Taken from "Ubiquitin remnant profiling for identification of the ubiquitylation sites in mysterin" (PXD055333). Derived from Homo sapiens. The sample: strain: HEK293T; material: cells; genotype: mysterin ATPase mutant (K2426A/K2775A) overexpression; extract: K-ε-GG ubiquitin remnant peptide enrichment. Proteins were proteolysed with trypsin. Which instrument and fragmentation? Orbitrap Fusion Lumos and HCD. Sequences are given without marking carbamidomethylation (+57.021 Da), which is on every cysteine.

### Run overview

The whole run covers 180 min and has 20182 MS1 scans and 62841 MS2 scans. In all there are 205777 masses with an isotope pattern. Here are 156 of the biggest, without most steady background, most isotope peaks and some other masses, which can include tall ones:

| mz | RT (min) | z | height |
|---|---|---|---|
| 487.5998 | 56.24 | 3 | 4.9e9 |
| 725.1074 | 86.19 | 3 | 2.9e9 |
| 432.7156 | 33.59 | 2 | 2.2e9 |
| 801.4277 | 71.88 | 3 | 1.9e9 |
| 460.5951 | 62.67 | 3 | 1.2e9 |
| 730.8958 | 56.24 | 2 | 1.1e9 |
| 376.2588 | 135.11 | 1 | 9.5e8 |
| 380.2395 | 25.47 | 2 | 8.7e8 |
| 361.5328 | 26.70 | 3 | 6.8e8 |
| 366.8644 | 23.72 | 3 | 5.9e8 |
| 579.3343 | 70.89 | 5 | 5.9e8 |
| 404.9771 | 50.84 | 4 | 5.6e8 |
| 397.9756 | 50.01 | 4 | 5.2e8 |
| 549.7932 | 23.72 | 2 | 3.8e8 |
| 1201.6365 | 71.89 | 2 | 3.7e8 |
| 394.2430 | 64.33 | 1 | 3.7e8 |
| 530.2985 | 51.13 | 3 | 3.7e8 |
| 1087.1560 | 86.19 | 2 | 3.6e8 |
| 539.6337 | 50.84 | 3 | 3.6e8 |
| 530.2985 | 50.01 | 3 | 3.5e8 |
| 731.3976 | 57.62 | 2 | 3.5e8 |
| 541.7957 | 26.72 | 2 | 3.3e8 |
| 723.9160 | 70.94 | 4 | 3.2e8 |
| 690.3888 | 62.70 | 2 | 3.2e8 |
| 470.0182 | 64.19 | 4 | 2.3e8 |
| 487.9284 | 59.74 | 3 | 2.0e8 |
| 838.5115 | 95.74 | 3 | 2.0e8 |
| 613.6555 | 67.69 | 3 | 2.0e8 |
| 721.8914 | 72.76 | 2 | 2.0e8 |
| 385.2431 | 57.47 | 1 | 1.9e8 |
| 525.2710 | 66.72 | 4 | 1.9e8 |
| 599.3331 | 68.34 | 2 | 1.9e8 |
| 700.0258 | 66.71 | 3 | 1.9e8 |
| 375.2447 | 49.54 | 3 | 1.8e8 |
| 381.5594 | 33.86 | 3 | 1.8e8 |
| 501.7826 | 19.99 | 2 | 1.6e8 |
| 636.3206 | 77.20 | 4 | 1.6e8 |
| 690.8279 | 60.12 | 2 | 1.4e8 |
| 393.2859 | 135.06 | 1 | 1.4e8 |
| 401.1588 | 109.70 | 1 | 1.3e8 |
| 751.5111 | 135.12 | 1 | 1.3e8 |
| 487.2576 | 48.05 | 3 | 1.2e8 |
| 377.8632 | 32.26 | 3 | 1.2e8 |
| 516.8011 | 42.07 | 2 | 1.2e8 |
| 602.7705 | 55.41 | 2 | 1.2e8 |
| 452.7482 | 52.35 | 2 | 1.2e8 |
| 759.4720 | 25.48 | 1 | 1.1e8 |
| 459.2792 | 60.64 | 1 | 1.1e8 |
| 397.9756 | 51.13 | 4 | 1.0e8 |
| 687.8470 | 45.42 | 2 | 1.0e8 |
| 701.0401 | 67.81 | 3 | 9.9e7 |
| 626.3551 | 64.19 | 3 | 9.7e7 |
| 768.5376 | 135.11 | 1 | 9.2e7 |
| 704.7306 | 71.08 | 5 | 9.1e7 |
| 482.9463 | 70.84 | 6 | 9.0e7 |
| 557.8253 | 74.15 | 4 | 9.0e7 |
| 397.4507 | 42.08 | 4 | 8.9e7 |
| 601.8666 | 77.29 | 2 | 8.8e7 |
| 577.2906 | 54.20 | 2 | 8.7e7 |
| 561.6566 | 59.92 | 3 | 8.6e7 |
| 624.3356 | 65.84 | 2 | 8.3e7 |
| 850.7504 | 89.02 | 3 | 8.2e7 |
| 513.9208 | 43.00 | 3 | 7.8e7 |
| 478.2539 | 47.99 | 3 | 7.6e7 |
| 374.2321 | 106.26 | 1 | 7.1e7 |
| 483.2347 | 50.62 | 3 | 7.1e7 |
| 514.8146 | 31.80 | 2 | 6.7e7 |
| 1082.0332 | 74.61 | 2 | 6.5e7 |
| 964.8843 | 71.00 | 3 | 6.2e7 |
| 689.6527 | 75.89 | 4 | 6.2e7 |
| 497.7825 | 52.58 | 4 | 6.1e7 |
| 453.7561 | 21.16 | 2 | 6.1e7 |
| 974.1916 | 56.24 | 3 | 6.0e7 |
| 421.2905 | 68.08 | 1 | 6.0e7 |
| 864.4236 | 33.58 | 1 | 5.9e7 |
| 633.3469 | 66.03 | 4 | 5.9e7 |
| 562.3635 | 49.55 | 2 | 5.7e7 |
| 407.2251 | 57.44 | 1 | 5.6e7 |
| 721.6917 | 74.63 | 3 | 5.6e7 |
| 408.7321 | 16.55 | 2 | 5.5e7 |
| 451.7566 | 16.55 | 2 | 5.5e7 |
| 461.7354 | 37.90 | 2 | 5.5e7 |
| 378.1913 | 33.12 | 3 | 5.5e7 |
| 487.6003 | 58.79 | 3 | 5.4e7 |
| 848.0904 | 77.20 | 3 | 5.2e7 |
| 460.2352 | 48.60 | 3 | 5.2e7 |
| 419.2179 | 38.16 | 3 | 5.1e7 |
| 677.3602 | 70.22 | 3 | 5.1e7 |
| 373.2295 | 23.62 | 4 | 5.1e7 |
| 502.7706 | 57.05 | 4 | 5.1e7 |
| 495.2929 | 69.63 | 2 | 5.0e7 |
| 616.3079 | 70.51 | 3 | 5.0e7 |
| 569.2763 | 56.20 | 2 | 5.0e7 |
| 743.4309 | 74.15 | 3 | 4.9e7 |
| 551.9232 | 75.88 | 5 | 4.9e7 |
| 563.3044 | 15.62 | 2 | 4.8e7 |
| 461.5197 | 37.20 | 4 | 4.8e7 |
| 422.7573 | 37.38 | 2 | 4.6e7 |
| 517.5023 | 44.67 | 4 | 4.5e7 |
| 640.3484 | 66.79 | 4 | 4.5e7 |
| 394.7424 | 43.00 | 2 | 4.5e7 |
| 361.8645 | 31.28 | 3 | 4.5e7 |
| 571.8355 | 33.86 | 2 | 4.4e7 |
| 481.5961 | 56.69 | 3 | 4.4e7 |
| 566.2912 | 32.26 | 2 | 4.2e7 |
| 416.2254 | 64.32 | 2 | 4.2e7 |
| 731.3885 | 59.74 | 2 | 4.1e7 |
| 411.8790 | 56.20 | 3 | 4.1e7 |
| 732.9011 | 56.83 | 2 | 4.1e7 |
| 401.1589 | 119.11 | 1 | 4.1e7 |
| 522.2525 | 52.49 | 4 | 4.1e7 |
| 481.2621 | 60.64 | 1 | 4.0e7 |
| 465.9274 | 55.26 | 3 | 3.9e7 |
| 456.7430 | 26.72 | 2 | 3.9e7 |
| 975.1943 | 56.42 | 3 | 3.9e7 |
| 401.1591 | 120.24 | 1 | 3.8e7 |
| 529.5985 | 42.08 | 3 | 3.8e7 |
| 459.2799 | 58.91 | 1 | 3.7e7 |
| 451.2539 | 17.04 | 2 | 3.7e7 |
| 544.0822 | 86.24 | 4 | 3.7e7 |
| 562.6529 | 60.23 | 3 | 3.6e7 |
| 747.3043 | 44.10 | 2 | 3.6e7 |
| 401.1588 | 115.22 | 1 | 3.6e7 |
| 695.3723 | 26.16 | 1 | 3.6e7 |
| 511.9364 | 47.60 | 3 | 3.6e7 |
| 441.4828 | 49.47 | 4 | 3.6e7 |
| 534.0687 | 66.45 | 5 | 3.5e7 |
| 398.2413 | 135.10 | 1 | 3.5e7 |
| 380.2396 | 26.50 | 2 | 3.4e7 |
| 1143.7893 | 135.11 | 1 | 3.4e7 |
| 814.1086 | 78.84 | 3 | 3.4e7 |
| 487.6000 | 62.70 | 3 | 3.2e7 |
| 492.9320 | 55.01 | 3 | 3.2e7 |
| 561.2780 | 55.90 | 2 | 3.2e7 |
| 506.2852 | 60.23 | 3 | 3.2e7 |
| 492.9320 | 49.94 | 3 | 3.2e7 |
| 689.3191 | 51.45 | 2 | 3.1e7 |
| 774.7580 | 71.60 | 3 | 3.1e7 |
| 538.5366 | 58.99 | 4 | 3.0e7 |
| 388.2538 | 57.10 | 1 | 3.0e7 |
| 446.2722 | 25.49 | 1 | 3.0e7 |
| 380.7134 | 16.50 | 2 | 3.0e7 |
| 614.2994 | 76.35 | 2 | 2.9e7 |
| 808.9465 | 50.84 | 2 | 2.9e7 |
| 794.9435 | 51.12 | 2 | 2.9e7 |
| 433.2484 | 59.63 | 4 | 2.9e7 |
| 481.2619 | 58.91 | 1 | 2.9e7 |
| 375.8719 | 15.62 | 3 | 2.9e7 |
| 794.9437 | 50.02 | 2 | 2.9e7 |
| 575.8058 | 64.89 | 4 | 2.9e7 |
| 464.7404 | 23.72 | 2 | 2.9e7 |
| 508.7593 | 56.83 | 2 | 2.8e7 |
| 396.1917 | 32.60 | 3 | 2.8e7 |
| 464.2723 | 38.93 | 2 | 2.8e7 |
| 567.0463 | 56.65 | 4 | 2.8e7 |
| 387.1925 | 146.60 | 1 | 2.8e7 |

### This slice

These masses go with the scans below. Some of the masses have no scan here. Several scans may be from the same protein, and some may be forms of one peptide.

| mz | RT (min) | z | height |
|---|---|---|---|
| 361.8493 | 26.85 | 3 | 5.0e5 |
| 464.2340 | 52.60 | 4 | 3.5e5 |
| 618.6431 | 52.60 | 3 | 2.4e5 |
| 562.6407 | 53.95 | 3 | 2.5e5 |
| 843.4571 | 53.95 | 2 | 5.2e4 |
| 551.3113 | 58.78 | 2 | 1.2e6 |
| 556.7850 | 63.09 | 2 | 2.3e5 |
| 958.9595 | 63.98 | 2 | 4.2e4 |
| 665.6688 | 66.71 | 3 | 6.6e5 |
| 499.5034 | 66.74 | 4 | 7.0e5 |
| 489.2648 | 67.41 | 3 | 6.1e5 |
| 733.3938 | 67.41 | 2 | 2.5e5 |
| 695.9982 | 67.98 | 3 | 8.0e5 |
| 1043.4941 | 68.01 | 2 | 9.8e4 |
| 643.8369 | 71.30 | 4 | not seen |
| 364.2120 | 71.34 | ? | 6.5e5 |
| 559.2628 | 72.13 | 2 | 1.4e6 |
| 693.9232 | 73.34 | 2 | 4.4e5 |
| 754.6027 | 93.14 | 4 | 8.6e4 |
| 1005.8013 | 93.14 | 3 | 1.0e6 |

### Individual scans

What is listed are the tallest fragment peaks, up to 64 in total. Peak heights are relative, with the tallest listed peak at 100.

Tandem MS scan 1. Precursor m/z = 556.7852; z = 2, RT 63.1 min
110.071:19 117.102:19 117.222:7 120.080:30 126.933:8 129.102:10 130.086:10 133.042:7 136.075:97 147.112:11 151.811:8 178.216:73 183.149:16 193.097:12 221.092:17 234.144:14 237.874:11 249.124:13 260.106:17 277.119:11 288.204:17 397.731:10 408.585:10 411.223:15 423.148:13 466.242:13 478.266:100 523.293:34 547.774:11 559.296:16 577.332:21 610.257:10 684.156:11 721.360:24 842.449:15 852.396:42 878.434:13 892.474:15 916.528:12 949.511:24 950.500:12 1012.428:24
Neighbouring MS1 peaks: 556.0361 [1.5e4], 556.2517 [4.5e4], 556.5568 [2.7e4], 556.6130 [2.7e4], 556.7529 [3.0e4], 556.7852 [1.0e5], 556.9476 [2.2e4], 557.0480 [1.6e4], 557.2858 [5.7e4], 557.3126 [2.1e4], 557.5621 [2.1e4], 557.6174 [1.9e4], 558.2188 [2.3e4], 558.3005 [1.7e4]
Ions assigned: y4 at 478.27, Y immonium at 136.08, F immonium at 120.08, y5 at 577.33, b2 at 221.09, y8 at 892.47, y2 at 234.14, y9-H2O++ at 466.24, b4 at 423.15, a2 at 193.10, y1 at 147.11, p-H2O++ at 547.77, y1-H2O at 129.10, y1-NH3 at 130.09
Candidate peptides:
* YGSDIVPFSK | 0.99

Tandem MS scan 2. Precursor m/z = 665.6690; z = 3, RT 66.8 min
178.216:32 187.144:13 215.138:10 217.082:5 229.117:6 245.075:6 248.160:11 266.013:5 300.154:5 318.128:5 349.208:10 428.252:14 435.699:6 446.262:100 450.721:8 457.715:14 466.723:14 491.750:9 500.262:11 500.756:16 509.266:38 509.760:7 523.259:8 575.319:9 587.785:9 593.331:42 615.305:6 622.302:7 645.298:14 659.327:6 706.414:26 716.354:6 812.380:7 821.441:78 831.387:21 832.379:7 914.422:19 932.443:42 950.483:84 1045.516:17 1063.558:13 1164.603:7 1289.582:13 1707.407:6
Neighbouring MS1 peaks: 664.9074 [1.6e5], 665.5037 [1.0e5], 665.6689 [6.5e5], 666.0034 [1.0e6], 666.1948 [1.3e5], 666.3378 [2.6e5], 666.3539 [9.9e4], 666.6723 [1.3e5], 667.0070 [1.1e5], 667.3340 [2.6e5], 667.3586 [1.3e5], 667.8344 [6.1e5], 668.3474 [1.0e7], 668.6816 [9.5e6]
Ions assigned: y4 at 446.26, y8 at 950.48, y7 at 821.44, b7 at 932.44, y5 at 593.33, y6 at 706.41, b6 at 831.39, b7-H2O at 914.42, b8 at 1045.52, b7++ at 466.72, b7-H2O++ at 457.72, y4-H2O at 428.25, b10++ at 645.30, internal TL-CO at 187.14, b10 at 1289.58, y9 at 1063.56, y2 at 248.16, y3 at 349.21, internal TL at 215.14, y5-H2O at 575.32, b9++ at 587.79, b8++ at 523.26, y10 at 1164.60, b4 at 615.31, b5 at 716.35, internal DE at 245.08, internal DL at 229.12, internal PTT at 300.15, internal TD at 217.08, internal TDT at 318.13
Candidate peptides:
* KDEK[GG]TDTLEDLFPTTK | 0.80
* K[GG]DEKTDTLEDLFPTTK | 0.20
The doubt is over which residue is modified.

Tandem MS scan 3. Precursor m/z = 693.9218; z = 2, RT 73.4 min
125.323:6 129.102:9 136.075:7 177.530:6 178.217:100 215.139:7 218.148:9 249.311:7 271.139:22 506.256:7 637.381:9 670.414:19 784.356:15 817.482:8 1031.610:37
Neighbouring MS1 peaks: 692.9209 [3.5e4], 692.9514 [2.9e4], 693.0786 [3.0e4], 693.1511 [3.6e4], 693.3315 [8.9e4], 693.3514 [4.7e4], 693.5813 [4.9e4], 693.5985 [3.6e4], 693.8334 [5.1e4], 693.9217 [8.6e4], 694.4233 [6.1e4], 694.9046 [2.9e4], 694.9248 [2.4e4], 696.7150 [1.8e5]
Ions assigned: y9 at 1031.61, y6 at 670.41, y2 at 218.15, y1-H2O at 129.10, y10++ at 637.38, y7 at 817.48
Candidate peptides:
* IK[GG]TLFPLIEAK | 0.99

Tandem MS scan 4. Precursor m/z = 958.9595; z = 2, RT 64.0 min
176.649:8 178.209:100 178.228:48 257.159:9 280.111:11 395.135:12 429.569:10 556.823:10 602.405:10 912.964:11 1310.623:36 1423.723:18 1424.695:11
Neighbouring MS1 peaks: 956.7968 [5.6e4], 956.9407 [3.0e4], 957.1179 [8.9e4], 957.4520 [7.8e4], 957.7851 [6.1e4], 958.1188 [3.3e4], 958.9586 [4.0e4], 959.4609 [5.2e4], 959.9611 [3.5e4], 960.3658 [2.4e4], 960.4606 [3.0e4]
Ions assigned: y10 at 1310.62, y11 at 1423.72, b3 at 395.14, a2 at 280.11
Candidate peptides:
* CFSVLGFCK[GG]SSQVQR | 0.60
* something else | 0.40

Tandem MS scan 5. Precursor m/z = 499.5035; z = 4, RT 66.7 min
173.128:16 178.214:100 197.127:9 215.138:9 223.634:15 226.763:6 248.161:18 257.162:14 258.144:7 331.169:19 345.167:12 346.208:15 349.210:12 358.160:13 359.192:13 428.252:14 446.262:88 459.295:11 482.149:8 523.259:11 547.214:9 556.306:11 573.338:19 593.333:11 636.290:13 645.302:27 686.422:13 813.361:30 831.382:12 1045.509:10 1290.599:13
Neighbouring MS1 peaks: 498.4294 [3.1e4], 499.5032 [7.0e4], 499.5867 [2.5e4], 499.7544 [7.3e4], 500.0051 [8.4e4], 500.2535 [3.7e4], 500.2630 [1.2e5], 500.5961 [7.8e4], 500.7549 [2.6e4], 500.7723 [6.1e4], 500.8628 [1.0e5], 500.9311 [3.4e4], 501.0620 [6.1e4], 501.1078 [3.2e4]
Ions assigned: y4 at 446.26, b6-H2O at 813.36, b10++ at 645.30, y2 at 248.16, y4++ at 223.63, y4-H2O at 428.25, internal LED at 358.16, internal EKT at 359.19, b10-H2O++ at 636.29, b6 at 831.38, y3 at 349.21, b8++ at 523.26, y5 at 593.33, b8 at 1045.51, internal TL at 215.14, internal TL-H2O at 197.13, internal EK at 258.14
Candidate peptides:
* K[GG]DEKTDTLEDLFPTTK | 0.45
* KDEK[GG]TDTLEDLFPTTK | 0.45
The doubt is over which residue is modified.

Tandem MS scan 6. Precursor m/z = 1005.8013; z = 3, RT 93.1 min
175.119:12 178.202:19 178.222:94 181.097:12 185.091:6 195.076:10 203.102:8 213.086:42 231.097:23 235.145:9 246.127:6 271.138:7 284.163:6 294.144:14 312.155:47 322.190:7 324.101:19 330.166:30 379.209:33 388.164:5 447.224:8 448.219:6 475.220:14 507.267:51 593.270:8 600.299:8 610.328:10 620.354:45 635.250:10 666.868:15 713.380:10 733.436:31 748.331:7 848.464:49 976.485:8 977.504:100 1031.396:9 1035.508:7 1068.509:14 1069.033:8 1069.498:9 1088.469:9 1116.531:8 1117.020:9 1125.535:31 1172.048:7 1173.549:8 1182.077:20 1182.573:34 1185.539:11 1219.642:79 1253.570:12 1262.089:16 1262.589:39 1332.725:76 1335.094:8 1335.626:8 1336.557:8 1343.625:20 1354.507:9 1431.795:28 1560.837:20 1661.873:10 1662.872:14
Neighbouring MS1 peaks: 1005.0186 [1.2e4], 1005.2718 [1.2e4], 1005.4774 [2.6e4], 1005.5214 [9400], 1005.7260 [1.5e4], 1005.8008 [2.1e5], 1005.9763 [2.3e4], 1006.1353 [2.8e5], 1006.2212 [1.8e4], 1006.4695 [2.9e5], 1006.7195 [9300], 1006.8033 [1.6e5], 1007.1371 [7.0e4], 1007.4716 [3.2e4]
Ions assigned: y8 at 977.50, y9 at 1219.64, y10 at 1332.73, y4 at 507.27, y7 at 848.46, b3-H2O at 312.16, y5 at 620.35, b2-H2O at 213.09, y20++ isotope at 1262.59, y19++ isotope at 1182.57, y3 at 379.21, y18++ at 1125.54, y6 at 733.44, b3 at 330.17, y11 at 1431.80, b2 at 231.10, y21++ at 1343.63, y19++ at 1182.08, y12 at 1560.84, internal YC at 324.10, y20++ at 1262.09, y10++ at 666.87, y17++ at 1068.51, b4-H2O at 475.22, y13 isotope at 1662.87, y20-NH3++ at 1253.57, y1 at 175.12, y9++ at 610.33, y13 at 1661.87, b5-H2O at 635.25, b11 at 1354.51, y18-NH3++ at 1117.02, a2 at 203.10, y19-NH3++ at 1173.55, y18-H2O++ at 1116.53, y21-NH3++ at 1335.09, internal LK[GG]ED at 600.30, b6-H2O at 748.33, y2 at 322.19, internal CLN at 388.16
Candidate peptides:
* ETVYCLNDDDETEVLK[GG]EDIIQGFR | 0.99

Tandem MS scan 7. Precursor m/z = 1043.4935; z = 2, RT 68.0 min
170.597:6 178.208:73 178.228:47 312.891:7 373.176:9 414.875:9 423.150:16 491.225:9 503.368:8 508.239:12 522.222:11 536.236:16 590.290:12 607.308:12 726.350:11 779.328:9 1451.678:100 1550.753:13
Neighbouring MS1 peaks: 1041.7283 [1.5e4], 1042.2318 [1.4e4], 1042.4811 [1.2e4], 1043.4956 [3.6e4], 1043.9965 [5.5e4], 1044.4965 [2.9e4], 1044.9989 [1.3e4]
Relative to scan 1, this peptide measures about 973.42 Da heavier. Shared peaks include that scan's b4. Moved by the same mass: scan 1's y4 to 1451.68 (y11 here), y5 to 1550.75 (y12 here).
Ions assigned: y11 at 1451.68, b5 at 536.24, b4 at 423.15, y12 at 1550.75, a5 at 508.24, y11++ at 726.35, y6 at 779.33
Candidate peptides:
* YGSDIVPFSK[GG]VDEEQMK | 0.90

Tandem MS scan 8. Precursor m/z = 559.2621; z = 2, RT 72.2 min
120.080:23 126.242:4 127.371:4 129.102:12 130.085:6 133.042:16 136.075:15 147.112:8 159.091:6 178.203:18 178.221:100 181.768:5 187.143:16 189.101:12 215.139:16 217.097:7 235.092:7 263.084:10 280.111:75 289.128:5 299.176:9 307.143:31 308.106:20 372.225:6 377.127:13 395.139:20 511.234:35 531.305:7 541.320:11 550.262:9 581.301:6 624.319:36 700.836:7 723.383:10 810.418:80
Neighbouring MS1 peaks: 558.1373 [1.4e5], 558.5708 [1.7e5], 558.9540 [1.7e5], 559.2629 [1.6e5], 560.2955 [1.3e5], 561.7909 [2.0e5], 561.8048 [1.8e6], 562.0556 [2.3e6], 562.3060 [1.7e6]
Ions assigned: y7 at 810.42, a2 at 280.11, y5 at 624.32, y4 at 511.23, y2 at 307.14, F immonium at 120.08, b3 at 395.14, b2 at 308.11, a1 at 133.04, b3-H2O at 377.13, y1-H2O at 129.10, y6 at 723.38, p-H2O++ at 550.26, y1 at 147.11, y1-NH3 at 130.09
Candidate peptides:
* CFSVLGFCK | 0.99

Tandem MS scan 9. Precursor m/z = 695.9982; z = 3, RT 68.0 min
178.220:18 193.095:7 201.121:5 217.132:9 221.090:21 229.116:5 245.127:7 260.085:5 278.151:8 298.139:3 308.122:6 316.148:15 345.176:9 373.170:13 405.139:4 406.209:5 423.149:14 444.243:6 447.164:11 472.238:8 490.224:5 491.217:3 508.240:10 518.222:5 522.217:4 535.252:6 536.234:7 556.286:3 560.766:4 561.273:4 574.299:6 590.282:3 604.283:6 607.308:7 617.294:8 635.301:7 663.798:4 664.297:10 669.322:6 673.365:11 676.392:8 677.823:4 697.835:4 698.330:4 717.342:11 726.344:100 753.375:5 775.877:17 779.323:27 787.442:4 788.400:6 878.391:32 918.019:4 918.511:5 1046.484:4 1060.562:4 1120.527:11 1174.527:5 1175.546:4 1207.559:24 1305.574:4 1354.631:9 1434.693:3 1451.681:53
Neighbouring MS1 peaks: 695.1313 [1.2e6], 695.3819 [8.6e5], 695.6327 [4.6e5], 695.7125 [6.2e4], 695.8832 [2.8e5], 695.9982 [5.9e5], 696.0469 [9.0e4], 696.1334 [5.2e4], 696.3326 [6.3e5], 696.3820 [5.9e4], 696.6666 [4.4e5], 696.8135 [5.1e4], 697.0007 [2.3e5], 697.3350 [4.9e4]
The same neutral mass as scan 7, in a different charge state and at about the same time. The peaks in common include that scan's b4, b5, y6, y11 and y11++.
Ions assigned: y11++ at 726.34, y11 at 1451.68, y7 at 878.39, y6 at 779.32, y9 at 1207.56, b2 at 221.09, y12++ at 775.88, internal SDI at 316.15, b4 at 423.15, internal GSDI at 373.17, y11-H2O++ at 717.34, internal PFSK[GG]V at 673.37, y8 at 1120.53, a5 at 508.24, y5 at 664.30, y10 at 1354.63, internal PF-CO at 217.13, y2 at 278.15, b6-H2O at 617.29, b5 at 536.23, internal PF at 245.13, a6 at 607.31, b6 at 635.30, a2 at 193.10, y4 at 535.25, y9++ at 604.28, internal PFSK[GG] at 574.30, b3 at 308.12, b5-H2O at 518.22, internal GSD at 260.09, internal DI at 229.12, y3 at 406.21, internal DI-CO at 201.12, b4-H2O at 405.14, y10++ at 677.82, y8++ isotope at 561.27, y8++ at 560.77, internal SDI-H2O at 298.14
Candidate peptides:
* YGSDIVPFSK[GG]VDEEQMK | 0.99

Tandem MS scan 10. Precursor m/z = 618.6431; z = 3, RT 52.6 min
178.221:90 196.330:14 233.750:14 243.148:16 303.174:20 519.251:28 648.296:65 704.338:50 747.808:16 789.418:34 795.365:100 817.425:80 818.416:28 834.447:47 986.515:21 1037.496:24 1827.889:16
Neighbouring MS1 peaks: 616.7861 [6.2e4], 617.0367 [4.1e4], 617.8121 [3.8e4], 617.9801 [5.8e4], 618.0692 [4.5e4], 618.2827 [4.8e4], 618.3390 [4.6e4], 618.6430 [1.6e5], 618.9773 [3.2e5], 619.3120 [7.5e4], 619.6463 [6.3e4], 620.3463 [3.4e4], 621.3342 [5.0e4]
Ions assigned: y6 at 795.37, b7 at 817.43, y5 at 648.30, b6 at 704.34, y12++ at 818.42, y7++ at 519.25, y7 at 1037.50, y2 at 303.17
Candidate peptides:
* AFREEAIK[GG]FSEEQR | 0.90

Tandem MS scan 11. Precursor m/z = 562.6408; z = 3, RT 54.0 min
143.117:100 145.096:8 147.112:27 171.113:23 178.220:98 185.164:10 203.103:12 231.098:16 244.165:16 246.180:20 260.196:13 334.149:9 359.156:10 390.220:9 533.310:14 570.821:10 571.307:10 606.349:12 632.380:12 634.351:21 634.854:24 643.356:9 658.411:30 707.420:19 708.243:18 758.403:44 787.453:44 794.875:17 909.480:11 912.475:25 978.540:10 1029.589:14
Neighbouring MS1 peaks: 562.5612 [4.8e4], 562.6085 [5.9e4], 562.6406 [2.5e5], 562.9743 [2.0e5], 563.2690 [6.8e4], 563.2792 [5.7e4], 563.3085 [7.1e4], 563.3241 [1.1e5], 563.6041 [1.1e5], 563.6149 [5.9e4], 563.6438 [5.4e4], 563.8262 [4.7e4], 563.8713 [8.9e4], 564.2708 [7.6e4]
Ions assigned: a2 at 143.12, y12++ at 758.40, y7 at 787.45, y6 at 658.41, y1 at 147.11, y10-H2O++ isotope at 634.85, b2 at 171.11, y10-H2O++ at 634.35, y2 at 246.18, a3 at 244.17, internal TE at 231.10, y8 at 1029.59, internal TE-CO at 203.10, internal TEQ at 359.16, y10++ at 643.36
Candidate peptides:
* GITEQQK[GG]EGLEIVK | 0.99

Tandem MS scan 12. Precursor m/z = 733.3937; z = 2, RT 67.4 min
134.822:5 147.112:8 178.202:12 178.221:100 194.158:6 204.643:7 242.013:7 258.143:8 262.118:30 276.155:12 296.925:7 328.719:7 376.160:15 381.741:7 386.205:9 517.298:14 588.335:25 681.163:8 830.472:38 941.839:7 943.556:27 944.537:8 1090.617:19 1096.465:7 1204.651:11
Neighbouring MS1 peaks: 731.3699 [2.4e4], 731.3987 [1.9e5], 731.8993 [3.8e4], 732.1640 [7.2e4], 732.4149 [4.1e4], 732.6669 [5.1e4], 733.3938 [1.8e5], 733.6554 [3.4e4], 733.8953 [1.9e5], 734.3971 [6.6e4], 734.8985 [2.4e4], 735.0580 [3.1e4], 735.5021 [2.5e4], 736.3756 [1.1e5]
Ions assigned: y6 at 830.47, b2 at 262.12, y7 at 943.56, y5 at 588.34, y8 at 1090.62, b3 at 376.16, y4 at 517.30, y2 at 276.16, y3-H2O at 386.21, y1 at 147.11, y2-H2O at 258.14
Candidate peptides:
* FNNFLK[GG]ALQEK | 0.99

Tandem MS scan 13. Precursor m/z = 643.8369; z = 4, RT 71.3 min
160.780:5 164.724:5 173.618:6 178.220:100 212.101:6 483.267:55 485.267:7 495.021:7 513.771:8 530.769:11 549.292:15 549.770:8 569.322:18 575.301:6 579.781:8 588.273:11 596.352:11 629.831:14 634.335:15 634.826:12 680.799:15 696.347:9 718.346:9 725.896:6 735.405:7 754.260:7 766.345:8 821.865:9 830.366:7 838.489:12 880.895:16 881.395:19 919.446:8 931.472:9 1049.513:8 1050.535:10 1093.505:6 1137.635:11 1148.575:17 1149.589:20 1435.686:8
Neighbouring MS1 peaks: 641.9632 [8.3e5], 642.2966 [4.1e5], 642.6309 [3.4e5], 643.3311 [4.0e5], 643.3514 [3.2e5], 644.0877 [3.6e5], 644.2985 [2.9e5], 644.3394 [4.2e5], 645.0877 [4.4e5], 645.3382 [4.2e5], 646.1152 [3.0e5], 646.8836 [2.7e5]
Ions assigned: y4 at 483.27, y9++ at 569.32, y6 at 838.49, y9 at 1137.64, b10++ at 588.27, y5 at 596.35, b8 at 931.47, b12++ at 718.35, b12 at 1435.69
Candidate peptides:
* KDEKTDTLEDLFPTTK[GG]IPNPR | 0.90

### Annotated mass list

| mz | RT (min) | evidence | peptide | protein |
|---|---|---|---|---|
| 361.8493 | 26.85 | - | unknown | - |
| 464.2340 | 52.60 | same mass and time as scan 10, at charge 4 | AFREEAIK[GG]FSEEQR | XRCC5 |
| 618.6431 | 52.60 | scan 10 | AFREEAIK[GG]FSEEQR | XRCC5 |
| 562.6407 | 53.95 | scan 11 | GITEQQK[GG]EGLEIVK | XRCC5 |
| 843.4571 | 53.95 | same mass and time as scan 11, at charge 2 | GITEQQK[GG]EGLEIVK | XRCC5 |
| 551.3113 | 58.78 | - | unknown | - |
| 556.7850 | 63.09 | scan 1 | YGSDIVPFSK | XRCC5 |
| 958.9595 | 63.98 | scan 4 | CFSVLGFCK[GG]SSQVQR (uncertain) | XRCC5, if the peptide is right |
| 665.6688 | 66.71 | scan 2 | KDEK[GG]TDTLEDLFPTTK (site uncertain) | XRCC5 |
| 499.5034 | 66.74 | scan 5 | K[GG]DEKTDTLEDLFPTTK (site uncertain) | XRCC5 |
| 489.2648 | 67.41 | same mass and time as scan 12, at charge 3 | FNNFLK[GG]ALQEK | XRCC5 |
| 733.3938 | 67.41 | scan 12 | FNNFLK[GG]ALQEK | XRCC5 |
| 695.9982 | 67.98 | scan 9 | YGSDIVPFSK[GG]VDEEQMK | XRCC5 |
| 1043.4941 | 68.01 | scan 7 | YGSDIVPFSK[GG]VDEEQMK | XRCC5 |
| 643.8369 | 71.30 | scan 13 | KDEKTDTLEDLFPTTK[GG]IPNPR | XRCC5 |
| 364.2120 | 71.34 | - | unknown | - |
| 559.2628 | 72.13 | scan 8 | CFSVLGFCK | XRCC5 |
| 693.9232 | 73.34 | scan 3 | IK[GG]TLFPLIEAK | XRCC5 |
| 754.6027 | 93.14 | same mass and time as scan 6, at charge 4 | ETVYCLNDDDETEVLK[GG]EDIIQGFR | XRCC5 |
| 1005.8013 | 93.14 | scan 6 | ETVYCLNDDDETEVLK[GG]EDIIQGFR | XRCC5 |

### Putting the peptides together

- Scans 1, 2, 3, 5, 6, 7, 8, 9, 10, 11, 12 and 13: 10 peptides of X-ray repair cross-complementing protein 5 (XRCC5, P13010). These scans cover residues 196-209, 292-332, 339-347, 466-486, 533-543 and 641-665 of its 732 residues. Scan 4 may belong here too.